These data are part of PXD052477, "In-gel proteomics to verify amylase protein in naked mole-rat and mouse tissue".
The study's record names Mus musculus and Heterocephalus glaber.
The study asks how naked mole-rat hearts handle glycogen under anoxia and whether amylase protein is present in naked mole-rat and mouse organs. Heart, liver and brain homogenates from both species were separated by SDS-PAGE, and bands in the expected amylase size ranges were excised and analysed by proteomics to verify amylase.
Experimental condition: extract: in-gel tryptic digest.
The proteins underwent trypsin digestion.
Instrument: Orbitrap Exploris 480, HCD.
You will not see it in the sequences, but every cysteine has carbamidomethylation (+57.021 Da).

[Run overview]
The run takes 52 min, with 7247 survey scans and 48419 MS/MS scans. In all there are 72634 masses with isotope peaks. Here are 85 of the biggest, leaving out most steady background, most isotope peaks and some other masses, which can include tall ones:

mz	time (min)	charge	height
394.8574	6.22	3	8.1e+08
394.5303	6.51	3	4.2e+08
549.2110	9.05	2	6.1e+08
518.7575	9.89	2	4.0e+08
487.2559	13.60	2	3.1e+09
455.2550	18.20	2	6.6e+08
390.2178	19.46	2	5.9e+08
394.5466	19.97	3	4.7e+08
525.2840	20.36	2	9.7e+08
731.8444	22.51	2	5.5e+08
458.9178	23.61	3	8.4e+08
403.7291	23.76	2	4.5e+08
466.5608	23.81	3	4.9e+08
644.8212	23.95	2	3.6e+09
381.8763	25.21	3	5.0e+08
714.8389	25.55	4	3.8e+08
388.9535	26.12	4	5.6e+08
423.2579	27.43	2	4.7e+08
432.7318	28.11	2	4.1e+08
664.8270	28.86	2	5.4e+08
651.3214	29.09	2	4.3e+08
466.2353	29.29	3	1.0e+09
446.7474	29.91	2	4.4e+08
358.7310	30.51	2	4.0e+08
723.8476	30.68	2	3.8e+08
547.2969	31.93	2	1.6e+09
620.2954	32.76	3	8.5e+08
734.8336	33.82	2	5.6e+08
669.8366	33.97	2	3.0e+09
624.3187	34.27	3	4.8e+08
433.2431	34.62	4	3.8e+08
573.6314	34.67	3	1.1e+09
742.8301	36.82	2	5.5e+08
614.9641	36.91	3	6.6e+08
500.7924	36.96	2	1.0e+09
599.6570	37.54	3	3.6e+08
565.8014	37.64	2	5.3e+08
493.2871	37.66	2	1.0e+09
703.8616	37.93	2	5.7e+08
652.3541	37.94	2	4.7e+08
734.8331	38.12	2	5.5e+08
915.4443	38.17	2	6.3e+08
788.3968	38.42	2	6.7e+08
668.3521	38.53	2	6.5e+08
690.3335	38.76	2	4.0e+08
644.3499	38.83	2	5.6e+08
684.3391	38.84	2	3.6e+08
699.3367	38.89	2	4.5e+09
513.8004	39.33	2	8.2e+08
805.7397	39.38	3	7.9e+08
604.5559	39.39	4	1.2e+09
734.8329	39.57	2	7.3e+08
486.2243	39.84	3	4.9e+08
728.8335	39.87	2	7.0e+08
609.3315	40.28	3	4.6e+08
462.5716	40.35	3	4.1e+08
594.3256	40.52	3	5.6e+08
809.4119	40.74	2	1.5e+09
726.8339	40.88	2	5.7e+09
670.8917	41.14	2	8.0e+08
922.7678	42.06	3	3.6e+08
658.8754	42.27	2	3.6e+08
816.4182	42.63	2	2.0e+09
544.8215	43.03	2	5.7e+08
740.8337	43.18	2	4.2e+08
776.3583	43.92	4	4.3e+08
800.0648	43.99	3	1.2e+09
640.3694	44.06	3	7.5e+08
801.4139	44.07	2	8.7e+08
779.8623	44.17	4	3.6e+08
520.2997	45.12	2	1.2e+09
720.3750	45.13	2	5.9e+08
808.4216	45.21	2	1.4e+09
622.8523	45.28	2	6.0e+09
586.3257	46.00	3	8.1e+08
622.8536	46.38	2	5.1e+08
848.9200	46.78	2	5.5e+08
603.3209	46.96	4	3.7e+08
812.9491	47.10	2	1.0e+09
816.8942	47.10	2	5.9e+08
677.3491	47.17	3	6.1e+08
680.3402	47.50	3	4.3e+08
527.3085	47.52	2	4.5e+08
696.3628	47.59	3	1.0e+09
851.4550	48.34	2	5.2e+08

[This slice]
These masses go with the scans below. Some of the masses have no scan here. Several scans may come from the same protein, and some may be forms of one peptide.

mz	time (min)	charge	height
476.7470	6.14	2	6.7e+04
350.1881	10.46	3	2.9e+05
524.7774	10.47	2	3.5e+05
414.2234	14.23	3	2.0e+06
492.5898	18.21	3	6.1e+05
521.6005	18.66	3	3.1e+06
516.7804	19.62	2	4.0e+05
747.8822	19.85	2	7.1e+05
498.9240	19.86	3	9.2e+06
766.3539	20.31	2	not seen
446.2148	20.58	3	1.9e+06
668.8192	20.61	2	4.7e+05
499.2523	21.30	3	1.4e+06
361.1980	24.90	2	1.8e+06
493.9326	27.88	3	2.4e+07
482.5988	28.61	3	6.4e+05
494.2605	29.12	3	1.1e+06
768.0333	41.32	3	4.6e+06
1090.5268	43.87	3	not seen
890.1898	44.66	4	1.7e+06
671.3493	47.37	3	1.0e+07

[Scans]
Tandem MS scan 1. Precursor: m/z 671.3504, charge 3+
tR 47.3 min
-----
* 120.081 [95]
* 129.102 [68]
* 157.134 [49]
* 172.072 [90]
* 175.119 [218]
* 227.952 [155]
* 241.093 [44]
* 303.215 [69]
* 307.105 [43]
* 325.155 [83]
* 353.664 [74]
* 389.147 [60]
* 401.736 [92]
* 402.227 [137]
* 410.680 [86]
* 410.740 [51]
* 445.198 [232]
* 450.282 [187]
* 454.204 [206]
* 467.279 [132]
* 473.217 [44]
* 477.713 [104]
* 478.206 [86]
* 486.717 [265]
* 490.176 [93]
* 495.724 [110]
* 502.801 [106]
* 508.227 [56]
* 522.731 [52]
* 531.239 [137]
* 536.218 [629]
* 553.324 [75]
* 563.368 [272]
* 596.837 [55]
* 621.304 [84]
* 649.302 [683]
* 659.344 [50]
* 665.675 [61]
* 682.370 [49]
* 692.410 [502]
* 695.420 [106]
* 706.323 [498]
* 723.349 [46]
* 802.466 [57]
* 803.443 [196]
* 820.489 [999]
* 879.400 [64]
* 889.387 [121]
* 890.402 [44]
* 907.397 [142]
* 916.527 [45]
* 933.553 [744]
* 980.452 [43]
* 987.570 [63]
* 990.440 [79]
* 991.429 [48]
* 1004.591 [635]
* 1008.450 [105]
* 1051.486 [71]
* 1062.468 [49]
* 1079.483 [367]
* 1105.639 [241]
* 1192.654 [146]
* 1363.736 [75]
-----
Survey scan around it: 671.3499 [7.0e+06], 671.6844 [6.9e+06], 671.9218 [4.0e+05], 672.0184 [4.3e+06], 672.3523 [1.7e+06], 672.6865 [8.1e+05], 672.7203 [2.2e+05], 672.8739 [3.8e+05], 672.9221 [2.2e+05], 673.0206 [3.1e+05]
Proposed peptide: QLEPEFYTALFQEVGLK 45% / QLEPEFYTALQFEVGLK 40%
Two adjacent residues could be the other way round.
From: Ral GTPase-activating protein subunit beta (Ralgapb, Q8BQZ4, Mus musculus), if the peptide is right
Fragment assignments for the leading candidate:
imm. F	120.081
y1-H2O	129.102
y7-H2O++	401.736
y7-NH3++	402.227
y7++	410.740
y8++	467.279
y9++	502.801
y10++	553.324
y7-H2O	802.466
y7-NH3	803.443
b7-NH3	890.402
y8-NH3	916.527
y8	933.553
y9-NH3	987.570
y9	1004.591
y10	1105.639

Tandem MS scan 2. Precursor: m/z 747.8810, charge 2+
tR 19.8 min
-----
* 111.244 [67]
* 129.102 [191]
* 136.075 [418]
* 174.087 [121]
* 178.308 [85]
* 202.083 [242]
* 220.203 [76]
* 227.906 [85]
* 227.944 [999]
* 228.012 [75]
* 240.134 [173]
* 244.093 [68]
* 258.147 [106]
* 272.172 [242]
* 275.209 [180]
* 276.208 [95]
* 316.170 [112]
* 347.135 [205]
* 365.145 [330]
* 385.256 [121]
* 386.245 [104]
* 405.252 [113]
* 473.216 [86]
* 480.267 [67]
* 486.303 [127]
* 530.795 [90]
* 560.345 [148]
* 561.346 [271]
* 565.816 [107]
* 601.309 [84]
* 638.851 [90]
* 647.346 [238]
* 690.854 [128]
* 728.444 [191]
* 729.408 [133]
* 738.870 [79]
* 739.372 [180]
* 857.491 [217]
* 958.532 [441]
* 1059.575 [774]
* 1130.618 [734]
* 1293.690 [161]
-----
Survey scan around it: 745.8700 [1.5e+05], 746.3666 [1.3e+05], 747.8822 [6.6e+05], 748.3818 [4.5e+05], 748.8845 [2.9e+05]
Proposed peptide: NSYATTENKTLPR 99%
From: BAR/IMD domain-containing adapter protein 2 (Baiap2, Q8BKX1, Mus musculus)
Fragment assignments:
imm. Y	136.075
a2	174.087
b2	202.083
int. EN	244.093
y2	272.172
b3-H2O	347.135
b3	365.145
y3	385.256
y4	486.303
y10++	565.816
y11++	647.346
y12++	690.854
y6	728.444
parent-H2O++	738.870
parent-NH3++	739.372
y7	857.491
y8	958.532
y9	1059.575
y10	1130.618
y11	1293.690

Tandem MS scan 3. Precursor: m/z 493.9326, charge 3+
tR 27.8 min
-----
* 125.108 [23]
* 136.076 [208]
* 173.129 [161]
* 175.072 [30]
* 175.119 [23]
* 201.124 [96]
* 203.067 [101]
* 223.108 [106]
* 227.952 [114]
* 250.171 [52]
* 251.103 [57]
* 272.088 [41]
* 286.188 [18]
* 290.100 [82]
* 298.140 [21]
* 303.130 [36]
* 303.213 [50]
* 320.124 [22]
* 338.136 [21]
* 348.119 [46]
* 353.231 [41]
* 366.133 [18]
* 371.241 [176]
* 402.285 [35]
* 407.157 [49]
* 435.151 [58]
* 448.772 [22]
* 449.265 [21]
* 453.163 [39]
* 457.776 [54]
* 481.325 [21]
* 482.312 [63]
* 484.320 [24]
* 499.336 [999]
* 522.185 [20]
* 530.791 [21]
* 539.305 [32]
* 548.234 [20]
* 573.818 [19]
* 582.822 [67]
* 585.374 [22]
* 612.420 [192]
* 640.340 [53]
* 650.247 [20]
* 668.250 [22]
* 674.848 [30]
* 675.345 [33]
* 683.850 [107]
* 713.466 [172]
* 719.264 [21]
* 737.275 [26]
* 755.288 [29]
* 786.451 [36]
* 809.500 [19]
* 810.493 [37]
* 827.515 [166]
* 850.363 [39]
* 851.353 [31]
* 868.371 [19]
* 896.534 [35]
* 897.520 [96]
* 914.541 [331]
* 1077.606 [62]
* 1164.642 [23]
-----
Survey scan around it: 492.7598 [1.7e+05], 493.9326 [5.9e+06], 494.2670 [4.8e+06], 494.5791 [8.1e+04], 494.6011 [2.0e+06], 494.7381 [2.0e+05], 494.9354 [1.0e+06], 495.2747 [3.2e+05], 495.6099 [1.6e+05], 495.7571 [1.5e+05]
Proposed peptide: LSDSYSNTLPVRK 99%
From: BAR/IMD domain-containing adapter protein 2 (Baiap2, Q8BKX1, Mus musculus)
Fragment assignments:
imm. Y	136.076
a2	173.129
int. SD-CO	175.072
b2	201.124
int. SD	203.067
int. SY-CO	223.108
y4++	250.171
int. SY	251.103
int. SDS-H2O	272.088
y2-NH3	286.188
int. SDS	290.100
b3-H2O	298.140
int. SNT	303.130
y2	303.213
int. SYS-H2O	320.124
int. SYS	338.136
int. PVR	353.231
y3	402.285
y8-H2O++	448.772
y8-NH3++	449.265
int. SDSY	453.163
y8++	457.776
y4-H2O	481.325
y4-NH3	482.312
y4	499.336
y9-NH3++	530.791
y9++	539.305
b5-H2O	548.234
y10-H2O++	573.818
y10++	582.822
y5	612.420
y11++	640.340
y12-H2O++	674.848
y12-NH3++	675.345
y12++	683.850
y6	713.466
y7-H2O	809.500
y7-NH3	810.493
y7	827.515
b8-H2O	850.363
b8-NH3	851.353
b8	868.371
y8-H2O	896.534
y8-NH3	897.520
y8	914.541
y9	1077.606
y10	1164.642

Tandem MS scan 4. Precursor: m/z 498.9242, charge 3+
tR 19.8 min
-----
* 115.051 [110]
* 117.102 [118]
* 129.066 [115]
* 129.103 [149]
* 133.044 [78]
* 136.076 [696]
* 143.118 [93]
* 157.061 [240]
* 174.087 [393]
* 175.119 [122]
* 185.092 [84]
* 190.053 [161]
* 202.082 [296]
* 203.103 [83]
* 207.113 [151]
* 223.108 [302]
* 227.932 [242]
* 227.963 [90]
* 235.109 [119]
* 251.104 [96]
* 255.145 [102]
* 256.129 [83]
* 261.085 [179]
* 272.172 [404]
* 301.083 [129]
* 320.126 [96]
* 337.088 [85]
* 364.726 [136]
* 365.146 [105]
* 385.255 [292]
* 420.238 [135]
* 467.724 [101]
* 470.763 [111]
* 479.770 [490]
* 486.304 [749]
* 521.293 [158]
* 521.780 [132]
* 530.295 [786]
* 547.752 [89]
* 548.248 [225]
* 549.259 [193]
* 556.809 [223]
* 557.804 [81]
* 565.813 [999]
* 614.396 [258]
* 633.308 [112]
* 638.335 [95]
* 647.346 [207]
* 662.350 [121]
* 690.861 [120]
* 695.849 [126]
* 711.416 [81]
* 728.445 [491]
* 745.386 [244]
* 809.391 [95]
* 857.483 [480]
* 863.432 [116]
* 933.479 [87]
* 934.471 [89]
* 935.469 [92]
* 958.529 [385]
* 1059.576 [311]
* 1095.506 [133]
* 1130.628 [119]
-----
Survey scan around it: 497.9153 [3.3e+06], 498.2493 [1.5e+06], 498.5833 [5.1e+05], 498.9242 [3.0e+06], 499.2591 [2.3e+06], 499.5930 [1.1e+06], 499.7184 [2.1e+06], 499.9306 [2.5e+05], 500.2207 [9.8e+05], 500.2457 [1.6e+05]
The same neutral mass as scan 2, in a different charge state and at about the same time. Recurring here: that scan's y6, y7, y8, y9, y10, y10++, y11++ and y12++.
Proposed peptide: NSYATTENKTLPR 99%
From: BAR/IMD domain-containing adapter protein 2 (Baiap2, Q8BKX1, Mus musculus)
Fragment assignments:
imm. Y	136.076
a2	174.087
y1	175.119
int. TT-H2O	185.092
b2	202.082
int. TT	203.103
int. YA-CO	207.113
int. SY-CO	223.108
int. YA	235.109
int. SY	251.104
y2-NH3	255.145
y2	272.172
y6++	364.726
b3	365.146
y3	385.255
y7-H2O++	420.238
y8-H2O++	470.763
y8++	479.770
y4	486.304
y9-H2O++	521.293
y9-NH3++	521.780
y9++	530.295
y10-H2O++	556.809
y10++	565.813
y5	614.396
y11-H2O++	638.335
y11++	647.346
y12++	690.861
y6-NH3	711.416
y6	728.445
y7	857.483
y8	958.529
y9	1059.576
y10	1130.628

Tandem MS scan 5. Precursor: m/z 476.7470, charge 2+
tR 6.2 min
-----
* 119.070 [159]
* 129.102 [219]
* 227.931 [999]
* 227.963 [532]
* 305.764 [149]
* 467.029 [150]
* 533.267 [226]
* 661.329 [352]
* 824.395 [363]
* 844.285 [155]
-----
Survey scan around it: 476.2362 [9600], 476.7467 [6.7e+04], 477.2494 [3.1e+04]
Proposed peptide: KYQTEQR 95%
From: BAR/IMD domain-containing adapter protein 2 (Baiap2, Q8BKX1, Mus musculus)
Fragment assignments:
y4	533.267
y5	661.329
y6	824.395

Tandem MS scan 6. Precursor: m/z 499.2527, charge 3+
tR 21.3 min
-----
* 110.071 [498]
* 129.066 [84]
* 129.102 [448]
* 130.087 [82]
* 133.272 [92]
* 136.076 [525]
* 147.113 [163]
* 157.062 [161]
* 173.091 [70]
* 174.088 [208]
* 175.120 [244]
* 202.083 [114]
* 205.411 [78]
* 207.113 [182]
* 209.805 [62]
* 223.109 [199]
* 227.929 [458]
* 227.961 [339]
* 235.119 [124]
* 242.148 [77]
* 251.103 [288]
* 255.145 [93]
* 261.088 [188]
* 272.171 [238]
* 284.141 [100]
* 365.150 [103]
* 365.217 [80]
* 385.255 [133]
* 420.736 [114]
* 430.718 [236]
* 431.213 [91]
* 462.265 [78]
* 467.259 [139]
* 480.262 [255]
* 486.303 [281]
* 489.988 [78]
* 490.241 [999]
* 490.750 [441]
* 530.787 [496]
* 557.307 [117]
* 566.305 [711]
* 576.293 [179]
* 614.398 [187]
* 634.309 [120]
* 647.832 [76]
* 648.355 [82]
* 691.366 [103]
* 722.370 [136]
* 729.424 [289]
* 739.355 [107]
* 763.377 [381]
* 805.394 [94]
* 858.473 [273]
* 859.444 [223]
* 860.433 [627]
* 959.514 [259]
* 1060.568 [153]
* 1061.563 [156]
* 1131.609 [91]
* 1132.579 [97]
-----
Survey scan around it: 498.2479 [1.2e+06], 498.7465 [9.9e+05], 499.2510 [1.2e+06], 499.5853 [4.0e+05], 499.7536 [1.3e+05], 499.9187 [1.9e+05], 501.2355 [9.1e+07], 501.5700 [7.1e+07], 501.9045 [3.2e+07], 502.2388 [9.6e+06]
Against scan 4, the neutral mass is about 0.99 Da heavier. Shared peaks include scan 4's b2, b3, y1, y2, y3, y4 and y5. Shifted by that mass, divided by the ion's charge: that scan's y6 to 729.424, y6++ to 365.217, y7 to 858.473, y8 to 959.514, y8++ to 480.262.
Proposed peptide: NSYATTEN[Deamidated]KTLPR 99%
From: BAR/IMD domain-containing adapter protein 2 (Baiap2, Q8BKX1, Mus musculus)
Fragment assignments:
imm. Y	136.076
a2	174.088
y1	175.120
b2	202.083
y2-NH3	255.145
y2	272.171
b3	365.150
y6++	365.217
y3	385.255
y7-H2O++	420.736
y8++	480.262
y4	486.303
y9++	530.787
y10-H2O++	557.307
y10++	566.305
y5	614.398
y11++	647.832
y6	729.424
y7	858.473
y8	959.514
y9	1060.568
y9 isotope	1061.563
y10	1131.609

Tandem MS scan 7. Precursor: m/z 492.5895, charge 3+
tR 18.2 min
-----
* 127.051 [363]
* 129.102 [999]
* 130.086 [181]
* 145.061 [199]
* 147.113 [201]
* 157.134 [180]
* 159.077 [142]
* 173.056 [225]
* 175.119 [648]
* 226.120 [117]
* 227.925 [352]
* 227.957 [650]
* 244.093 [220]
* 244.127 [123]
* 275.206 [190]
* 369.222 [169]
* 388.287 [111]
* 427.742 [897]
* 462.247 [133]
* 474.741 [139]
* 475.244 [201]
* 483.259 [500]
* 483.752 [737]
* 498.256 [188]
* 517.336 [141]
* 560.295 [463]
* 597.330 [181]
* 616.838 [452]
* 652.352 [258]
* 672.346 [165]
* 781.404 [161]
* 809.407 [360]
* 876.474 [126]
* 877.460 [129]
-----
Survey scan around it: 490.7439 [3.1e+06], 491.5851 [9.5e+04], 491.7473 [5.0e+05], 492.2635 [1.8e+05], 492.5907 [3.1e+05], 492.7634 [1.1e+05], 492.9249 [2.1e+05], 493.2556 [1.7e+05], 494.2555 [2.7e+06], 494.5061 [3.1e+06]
Proposed peptide: GDALDKCQAELKK 99%
From: BAR/IMD domain-containing adapter protein 2 (Baiap2, Q8BKX1, Mus musculus)
Fragment assignments:
y1-H2O	129.102
y1-NH3	130.086
a2	145.061
y1	147.113
b2	173.056
b3	244.093
y2	275.206
y3	388.287
y4	517.336
y9++	560.295
y10++	616.838
y11++	652.352
y7	876.474

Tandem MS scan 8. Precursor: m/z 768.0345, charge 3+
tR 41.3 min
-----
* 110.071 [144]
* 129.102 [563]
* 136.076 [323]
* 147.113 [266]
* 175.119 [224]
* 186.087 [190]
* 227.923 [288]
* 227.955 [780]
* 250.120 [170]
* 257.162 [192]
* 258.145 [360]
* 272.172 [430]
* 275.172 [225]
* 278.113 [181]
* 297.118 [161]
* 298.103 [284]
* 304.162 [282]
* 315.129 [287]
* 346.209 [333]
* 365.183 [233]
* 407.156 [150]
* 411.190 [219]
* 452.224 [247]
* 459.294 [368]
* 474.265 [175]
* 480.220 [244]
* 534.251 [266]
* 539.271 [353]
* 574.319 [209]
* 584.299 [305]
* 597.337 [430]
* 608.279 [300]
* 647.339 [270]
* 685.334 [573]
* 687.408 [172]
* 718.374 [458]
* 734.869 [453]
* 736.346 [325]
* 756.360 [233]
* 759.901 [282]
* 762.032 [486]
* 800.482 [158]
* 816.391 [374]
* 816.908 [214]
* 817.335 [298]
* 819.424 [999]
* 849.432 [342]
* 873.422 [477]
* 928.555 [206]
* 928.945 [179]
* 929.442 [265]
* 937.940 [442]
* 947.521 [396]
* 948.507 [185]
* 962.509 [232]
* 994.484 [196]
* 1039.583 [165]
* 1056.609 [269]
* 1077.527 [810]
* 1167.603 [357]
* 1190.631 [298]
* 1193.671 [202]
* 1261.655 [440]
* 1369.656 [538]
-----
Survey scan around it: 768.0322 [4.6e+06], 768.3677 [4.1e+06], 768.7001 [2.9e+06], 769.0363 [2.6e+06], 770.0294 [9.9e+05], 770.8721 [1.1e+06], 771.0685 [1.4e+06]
Proposed peptide: QGELENYVSDGYKTALTEER 99%
From: BAR/IMD domain-containing adapter protein 2 (Baiap2, Q8BKX1, Mus musculus)
Fragment assignments:
imm. Y	136.076
y1	175.119
b2	186.087
int. NY-CO	250.120
int. NY	278.113
b3-H2O	297.118
b3-NH3	298.103
y2	304.162
b3	315.129
int. ENY	407.156
b4-NH3	411.190
y8++	474.265
y4	534.251
y10++	584.299
y5	647.339
y12++	685.334
y6	718.374
y13++	734.869
parent-H2O+++	762.032
y14++	816.391
b7-NH3	817.335
y7	819.424
y15++	873.422
y16-H2O++	928.945
y16-NH3++	929.442
y16++	937.940
y8	947.521
y17++	994.484
y10	1167.603
y12	1369.656

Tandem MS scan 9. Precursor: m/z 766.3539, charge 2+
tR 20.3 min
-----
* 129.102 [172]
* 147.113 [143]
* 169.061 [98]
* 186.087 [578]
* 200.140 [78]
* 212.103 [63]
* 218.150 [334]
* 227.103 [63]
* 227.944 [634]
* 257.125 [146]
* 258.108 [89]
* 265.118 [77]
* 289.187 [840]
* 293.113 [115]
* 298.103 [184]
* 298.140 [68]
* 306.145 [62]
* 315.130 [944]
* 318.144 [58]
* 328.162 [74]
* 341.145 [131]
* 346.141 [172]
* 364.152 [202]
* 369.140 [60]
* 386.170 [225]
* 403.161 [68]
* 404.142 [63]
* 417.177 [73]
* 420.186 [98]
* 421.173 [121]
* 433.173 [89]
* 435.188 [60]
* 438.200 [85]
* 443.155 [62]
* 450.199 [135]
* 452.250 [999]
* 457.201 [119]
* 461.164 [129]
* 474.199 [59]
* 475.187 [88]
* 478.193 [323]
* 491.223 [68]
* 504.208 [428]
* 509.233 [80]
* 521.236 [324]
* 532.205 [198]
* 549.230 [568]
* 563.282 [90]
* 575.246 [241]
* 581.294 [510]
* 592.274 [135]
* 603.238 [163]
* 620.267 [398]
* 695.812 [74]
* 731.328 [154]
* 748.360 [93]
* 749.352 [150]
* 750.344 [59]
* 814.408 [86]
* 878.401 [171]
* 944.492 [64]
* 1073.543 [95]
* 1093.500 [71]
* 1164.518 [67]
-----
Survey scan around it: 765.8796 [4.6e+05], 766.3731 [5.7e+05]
Proposed peptide: unassigned

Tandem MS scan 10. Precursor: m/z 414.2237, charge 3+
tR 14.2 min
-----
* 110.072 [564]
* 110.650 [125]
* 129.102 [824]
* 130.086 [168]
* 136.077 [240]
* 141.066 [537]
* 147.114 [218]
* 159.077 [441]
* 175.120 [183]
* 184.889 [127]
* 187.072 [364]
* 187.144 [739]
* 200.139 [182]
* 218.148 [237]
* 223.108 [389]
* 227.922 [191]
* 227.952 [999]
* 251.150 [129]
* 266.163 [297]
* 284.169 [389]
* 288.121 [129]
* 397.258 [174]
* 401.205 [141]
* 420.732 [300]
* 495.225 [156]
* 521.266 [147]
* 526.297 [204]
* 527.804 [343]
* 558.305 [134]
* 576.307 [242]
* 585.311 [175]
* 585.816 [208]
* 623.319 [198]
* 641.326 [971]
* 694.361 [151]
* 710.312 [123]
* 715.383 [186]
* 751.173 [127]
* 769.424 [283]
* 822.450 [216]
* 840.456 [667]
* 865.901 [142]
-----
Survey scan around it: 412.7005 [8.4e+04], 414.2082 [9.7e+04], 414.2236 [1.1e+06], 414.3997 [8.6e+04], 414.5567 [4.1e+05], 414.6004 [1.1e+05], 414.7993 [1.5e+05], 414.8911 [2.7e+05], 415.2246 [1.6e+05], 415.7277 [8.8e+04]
Proposed peptide: ALESAKDEIHK 99%
From: Fibronectin type III and SPRY domain-containing protein 2 (FSD2, A0A0P6J698, Heterocephalus glaber)
Fragment assignments:
imm. H	110.072
y1-H2O	129.102
y1-NH3	130.086
y1	147.114
y2-H2O	266.163
y2	284.169
int. ESA	288.121
y3	397.258
b4	401.205
y7++	420.732
y4	526.297
y10-H2O++	576.307
y10++	585.311
y10++ isotope	585.816
y5-H2O	623.319
y5	641.326
y6	769.424
y7-H2O	822.450
y7	840.456

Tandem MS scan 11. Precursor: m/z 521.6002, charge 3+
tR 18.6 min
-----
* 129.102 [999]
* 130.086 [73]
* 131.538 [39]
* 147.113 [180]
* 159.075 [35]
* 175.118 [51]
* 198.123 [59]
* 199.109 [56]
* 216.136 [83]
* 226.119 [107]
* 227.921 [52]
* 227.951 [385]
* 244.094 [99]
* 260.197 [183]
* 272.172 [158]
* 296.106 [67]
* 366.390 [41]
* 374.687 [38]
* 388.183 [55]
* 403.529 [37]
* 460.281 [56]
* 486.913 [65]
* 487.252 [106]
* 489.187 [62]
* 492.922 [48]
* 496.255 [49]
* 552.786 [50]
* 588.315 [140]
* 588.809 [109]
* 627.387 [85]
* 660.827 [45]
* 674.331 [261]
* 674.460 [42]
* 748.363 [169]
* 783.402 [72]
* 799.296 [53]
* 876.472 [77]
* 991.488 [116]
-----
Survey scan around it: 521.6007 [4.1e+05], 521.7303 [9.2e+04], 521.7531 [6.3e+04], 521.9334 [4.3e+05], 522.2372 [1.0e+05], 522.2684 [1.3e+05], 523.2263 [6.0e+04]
Proposed peptide: SKGDALDKCQAELK 99%
From: BAR/IMD domain-containing adapter protein 2 (Baiap2, Q8BKX1, Mus musculus)
Fragment assignments:
y1-H2O	129.102
y1-NH3	130.086
y1	147.113
b2-H2O	198.123
b2-NH3	199.109
b2	216.136
int. GDA	244.094
y2	260.197
y6++	374.687
b4	388.183
y4	460.281
y8-H2O++	487.252
y8++	496.255
y9++	552.786
y10++	588.315
y12++	674.331
y6	748.363
y7	876.472
y8	991.488

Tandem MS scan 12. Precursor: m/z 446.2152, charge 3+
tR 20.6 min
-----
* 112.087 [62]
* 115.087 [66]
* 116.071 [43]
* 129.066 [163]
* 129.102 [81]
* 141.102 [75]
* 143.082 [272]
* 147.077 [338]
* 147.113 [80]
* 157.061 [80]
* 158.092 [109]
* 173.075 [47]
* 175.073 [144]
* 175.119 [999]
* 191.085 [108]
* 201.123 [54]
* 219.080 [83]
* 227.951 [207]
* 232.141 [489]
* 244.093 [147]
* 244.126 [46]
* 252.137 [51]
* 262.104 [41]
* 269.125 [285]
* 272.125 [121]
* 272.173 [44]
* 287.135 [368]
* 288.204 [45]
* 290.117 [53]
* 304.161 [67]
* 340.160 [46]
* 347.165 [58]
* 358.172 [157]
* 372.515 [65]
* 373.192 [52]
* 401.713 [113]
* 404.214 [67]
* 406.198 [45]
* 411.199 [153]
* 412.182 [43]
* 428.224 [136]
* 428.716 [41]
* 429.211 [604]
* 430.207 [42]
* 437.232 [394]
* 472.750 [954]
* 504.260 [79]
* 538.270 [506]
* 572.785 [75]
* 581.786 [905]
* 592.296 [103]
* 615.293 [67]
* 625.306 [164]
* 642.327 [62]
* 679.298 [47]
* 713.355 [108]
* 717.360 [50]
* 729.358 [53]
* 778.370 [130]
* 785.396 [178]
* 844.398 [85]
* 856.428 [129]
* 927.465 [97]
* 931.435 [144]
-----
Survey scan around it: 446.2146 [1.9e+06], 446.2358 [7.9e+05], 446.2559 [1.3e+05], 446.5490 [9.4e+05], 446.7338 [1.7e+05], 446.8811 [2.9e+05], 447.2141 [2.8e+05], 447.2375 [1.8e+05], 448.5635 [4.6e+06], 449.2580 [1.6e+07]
Proposed peptide: SSSMAAGLERN[Deamidated]GR 99%
From: BAR/IMD domain-containing adapter protein 2 (Baiap2, Q8BKX1, Mus musculus)
Fragment assignments:
imm. R-NH3	112.087
int. AA-CO	115.087
int. AG	129.066
int. AA	143.082
a2	147.077
b2-H2O	157.061
y1-NH3	158.092
b2	175.073
y1	175.119
int. SM-CO	191.085
int. SM	219.080
y2	232.141
b3-H2O	244.093
y4++	252.137
b3	262.104
int. SMA	290.117
y3	347.165
y7++	401.713
y8-H2O++	428.224
y8-NH3++	428.716
y8++	437.232
y9++	472.750
y10++	538.270
y11-H2O++	572.785
y11++	581.786
y12++	625.306
y7-NH3	785.396
y8-NH3	856.428
y9-NH3	927.465

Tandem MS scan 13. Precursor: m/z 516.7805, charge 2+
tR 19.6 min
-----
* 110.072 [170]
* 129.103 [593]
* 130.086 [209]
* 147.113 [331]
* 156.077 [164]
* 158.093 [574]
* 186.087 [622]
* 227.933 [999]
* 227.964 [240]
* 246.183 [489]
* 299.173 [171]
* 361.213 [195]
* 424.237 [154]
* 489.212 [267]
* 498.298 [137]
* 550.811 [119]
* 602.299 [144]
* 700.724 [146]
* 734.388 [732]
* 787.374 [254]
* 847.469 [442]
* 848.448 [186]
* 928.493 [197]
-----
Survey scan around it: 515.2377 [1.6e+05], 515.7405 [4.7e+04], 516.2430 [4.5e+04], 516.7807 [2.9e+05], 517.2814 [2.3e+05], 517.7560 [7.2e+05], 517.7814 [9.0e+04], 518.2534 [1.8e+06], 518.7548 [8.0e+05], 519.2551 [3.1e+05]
Proposed peptide: NAINMKDVK 99%
From: Synaptotagmin-1 (Syt1, P46096, Mus musculus)
Fragment assignments:
y1-H2O	129.103
y1-NH3	130.086
y1	147.113
a2	158.093
b2	186.087
y2	246.183
b3	299.173
y3	361.213
y7++	424.237
int. NMKD	489.212
y6	734.388
b7	787.374
y7	847.469

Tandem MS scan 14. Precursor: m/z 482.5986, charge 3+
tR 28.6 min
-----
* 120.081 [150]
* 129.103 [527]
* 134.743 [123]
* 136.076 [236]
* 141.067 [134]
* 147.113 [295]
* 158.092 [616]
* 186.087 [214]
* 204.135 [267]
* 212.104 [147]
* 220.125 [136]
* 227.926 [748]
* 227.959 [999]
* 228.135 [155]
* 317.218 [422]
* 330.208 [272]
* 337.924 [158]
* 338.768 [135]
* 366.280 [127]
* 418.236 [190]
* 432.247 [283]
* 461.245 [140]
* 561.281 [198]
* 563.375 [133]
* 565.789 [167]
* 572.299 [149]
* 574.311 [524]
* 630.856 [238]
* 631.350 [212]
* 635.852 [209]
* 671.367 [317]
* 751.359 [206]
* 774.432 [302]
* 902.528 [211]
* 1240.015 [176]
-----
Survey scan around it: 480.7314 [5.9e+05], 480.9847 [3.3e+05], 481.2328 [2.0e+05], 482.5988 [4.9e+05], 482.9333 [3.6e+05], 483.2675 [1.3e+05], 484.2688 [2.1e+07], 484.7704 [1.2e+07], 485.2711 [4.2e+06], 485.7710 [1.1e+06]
Relative to scan 13, this peptide measures about 413.23 Da heavier. The peaks in common include that scan's b2 and y1. Shifted by that mass, divided by the ion's charge: that scan's y3 to 774.432 (y7 here), y7++ to 630.856 (y11++ here).
Proposed peptide: NAINMKDVKDLGK 99%
From: Synaptotagmin-1 (Syt1, P46096, Mus musculus)
Fragment assignments:
y1-H2O	129.103
y1	147.113
a2	158.092
b2	186.087
y2	204.135
int. IN	228.135
y3	317.218
y6++	330.208
y4	432.247
y10++	574.311
y11++	630.856
y7	774.432
y8	902.528

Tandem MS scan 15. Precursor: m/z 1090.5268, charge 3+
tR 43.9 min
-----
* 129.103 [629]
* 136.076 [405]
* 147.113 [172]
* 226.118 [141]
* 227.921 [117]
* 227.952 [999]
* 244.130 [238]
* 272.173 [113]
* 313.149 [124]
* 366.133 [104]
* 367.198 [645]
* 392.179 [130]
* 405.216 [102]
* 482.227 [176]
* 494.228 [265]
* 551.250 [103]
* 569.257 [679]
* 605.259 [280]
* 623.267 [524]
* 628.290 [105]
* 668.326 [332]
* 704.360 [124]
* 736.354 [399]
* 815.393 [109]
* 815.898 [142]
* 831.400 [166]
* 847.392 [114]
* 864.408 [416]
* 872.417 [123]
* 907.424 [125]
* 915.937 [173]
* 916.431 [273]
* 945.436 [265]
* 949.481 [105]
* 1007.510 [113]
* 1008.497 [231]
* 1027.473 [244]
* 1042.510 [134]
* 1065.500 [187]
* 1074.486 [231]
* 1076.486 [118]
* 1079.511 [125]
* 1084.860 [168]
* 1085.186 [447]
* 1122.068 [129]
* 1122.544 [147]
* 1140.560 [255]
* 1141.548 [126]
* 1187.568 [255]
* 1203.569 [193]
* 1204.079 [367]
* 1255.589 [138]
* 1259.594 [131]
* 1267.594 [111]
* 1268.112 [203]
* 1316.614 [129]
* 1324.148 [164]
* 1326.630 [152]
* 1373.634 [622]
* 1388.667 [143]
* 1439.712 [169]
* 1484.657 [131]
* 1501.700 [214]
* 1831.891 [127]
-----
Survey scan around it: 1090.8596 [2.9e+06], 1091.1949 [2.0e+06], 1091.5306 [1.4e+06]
Proposed peptide: YSDKELQYIDAISNKQGELENYVSDGYK 99%
From: BAR/IMD domain-containing adapter protein 2 (Baiap2, Q8BKX1, Mus musculus)
Fragment assignments:
y1-H2O	129.103
imm. Y	136.076
y1	147.113
int. DK	244.130
b3	366.133
y3	367.198
int. LQY	405.216
y4	482.227
b4	494.228
y5-H2O	551.250
y5	569.257
b5-H2O	605.259
b5	623.267
b10++	628.290
y6	668.326
b6	736.354
y14++	815.393
y14++ isotope	815.898
y7	831.400
b7-NH3	847.392
b7	864.408
y15++	872.417
y16-NH3++	907.424
y16++	915.937
y16++ isotope	916.431
y8	945.436
b8	1027.473
y19++	1065.500
y9	1074.486
parent-NH3+++	1084.860
parent-NH3+++ isotope	1085.186
b9-H2O	1122.544
b9	1140.560
y10	1187.568
y21++	1203.569
y21++ isotope	1204.079
b10	1255.589
y22++	1267.594
y11	1316.614
y23++	1324.148
b11	1326.630
y12	1373.634
y24++	1388.667
b12	1439.712
y13-NH3	1484.657
y13	1501.700

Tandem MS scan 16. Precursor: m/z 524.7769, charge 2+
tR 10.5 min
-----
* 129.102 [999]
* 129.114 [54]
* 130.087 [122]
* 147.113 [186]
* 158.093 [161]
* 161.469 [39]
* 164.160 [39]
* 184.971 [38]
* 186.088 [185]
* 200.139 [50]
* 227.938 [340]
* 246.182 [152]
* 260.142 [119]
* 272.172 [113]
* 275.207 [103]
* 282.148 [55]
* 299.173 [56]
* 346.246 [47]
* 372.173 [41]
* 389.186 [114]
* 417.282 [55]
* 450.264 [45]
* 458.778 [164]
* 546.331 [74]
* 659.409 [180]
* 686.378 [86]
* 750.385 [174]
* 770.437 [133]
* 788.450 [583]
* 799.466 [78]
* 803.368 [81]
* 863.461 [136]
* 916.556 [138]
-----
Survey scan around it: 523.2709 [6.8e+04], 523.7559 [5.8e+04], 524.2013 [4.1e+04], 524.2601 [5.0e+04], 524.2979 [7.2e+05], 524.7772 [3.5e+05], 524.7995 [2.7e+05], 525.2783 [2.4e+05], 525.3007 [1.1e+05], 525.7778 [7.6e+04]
Against scan 13, this peptide measures about 15.99 Da heavier. Shared peaks include that scan's b2, b3, y1 and y2. Moved by the same mass: that scan's b7 to 803.368, y6 to 750.385, y7 to 863.461.
Proposed peptide: NAINM[Oxidation]KDVK 98%
From: Synaptotagmin-1 (Syt1, P46096, Mus musculus)
Fragment assignments:
y1-H2O	129.102
y1-NH3	130.087
y1	147.113
a2	158.093
b2	186.088
y2	246.182
b3-NH3	282.148
b3	299.173
y6	750.385
y7-CH4SO	799.466
b7	803.368
y7	863.461
Likely interfering peptide: MKELEAAKK/2 at m/z 524.30, with b2 260.142, y2 275.207, y3 346.246, b3 389.186, y4 417.282, y6 659.409, y7 788.450

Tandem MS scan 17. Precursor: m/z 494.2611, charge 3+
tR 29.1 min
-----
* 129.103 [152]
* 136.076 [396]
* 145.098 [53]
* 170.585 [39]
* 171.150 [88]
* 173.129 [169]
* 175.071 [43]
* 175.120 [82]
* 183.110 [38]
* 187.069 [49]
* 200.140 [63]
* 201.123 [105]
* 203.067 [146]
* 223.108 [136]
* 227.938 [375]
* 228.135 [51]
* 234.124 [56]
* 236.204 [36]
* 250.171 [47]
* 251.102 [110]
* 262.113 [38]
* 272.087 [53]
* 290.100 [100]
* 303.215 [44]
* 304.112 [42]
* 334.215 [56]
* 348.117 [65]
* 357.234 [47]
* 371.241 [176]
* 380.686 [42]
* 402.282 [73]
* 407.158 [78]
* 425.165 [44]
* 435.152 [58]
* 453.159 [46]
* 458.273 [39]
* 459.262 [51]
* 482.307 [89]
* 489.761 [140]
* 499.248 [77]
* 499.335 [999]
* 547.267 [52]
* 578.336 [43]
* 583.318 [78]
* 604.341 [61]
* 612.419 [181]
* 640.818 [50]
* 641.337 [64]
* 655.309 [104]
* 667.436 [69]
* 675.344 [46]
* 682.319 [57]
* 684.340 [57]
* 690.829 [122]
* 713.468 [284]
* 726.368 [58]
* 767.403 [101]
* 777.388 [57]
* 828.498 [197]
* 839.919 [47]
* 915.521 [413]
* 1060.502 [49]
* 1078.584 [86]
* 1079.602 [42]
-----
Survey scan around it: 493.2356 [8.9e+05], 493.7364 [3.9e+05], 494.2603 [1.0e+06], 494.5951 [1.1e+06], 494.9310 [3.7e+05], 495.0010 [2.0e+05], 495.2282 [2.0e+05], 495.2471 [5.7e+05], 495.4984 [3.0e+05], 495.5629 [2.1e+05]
Against scan 3, this peptide measures about 0.99 Da heavier. Shared peaks include scan 3's b2, y2, y3, y4, y4++, y5 and y6. Moved by the same mass, divided by the ion's charge: that scan's y7 to 828.498, y8 to 915.521, y8++ to 458.273, y9 to 1078.584, y10++ to 583.318.
Proposed peptide: LSDSYSN[Deamidated]TLPVRK 99%
From: BAR/IMD domain-containing adapter protein 2 (Baiap2, Q8BKX1, Mus musculus)
Fragment assignments:
y1-H2O	129.103
imm. Y	136.076
a2	173.129
int. SD-CO	175.071
b2-H2O	183.110
b2	201.123
int. SD	203.067
int. SY-CO	223.108
y4++	250.171
int. SY	251.102
int. SDS-H2O	272.087
int. SDS	290.100
y2	303.215
int. SN[Deamidated]T	304.112
y6++	357.234
y3	402.282
int. SDSY	453.159
y8++	458.273
y4-NH3	482.307
y4	499.335
y10++	583.318
y5	612.419
y11++	640.818
y12-H2O++	675.344
y12++	684.340
y6	713.468
y7	828.498
y8	915.521
y9	1078.584

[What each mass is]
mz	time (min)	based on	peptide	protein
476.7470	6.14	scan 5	KYQTEQR	Baiap2
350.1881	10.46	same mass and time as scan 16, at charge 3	NAINM[Oxidation]KDVK	Syt1
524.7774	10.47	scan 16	NAINM[Oxidation]KDVK	Syt1
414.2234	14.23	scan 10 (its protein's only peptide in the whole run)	ALESAKDEIHK	FSD2 (rests on one peptide)
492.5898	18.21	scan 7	GDALDKCQAELKK	Baiap2
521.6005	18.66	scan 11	SKGDALDKCQAELK	Baiap2
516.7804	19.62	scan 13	NAINMKDVK	Syt1
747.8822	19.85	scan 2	NSYATTENKTLPR	Baiap2
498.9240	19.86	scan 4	NSYATTENKTLPR	Baiap2
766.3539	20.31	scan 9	unassigned	-
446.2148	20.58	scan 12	SSSMAAGLERN[Deamidated]GR	Baiap2
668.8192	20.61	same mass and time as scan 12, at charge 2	SSSMAAGLERN[Deamidated]GR	Baiap2
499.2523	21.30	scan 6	NSYATTEN[Deamidated]KTLPR	Baiap2
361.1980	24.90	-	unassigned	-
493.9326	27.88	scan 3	LSDSYSNTLPVRK	Baiap2
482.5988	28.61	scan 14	NAINMKDVKDLGK	Syt1
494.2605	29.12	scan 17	LSDSYSN[Deamidated]TLPVRK	Baiap2
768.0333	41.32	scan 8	QGELENYVSDGYKTALTEER	Baiap2
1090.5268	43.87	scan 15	YSDKELQYIDAISNKQGELENYVSDGYK	Baiap2
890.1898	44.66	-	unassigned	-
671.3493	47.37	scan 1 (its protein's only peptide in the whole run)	QLEPEFYTALFQEVGLK (only a guess)	Ralgapb, if the peptide is right (rests on one peptide)

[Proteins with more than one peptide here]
- Scans 2, 3, 4, 5, 6, 7, 8, 11, 12, 15 and 17: 8 peptides of BAR/IMD domain-containing adapter protein 2 (Baiap2, Q8BKX1, Mus musculus). These scans cover residues 122-143, 157-191, 334-346 and 352-377 of its 535 residues.
- Scans 13, 14 and 16: 2 peptides of Synaptotagmin-1 (Syt1, P46096, Mus musculus). These scans cover residues 99-111 of its 421 residues.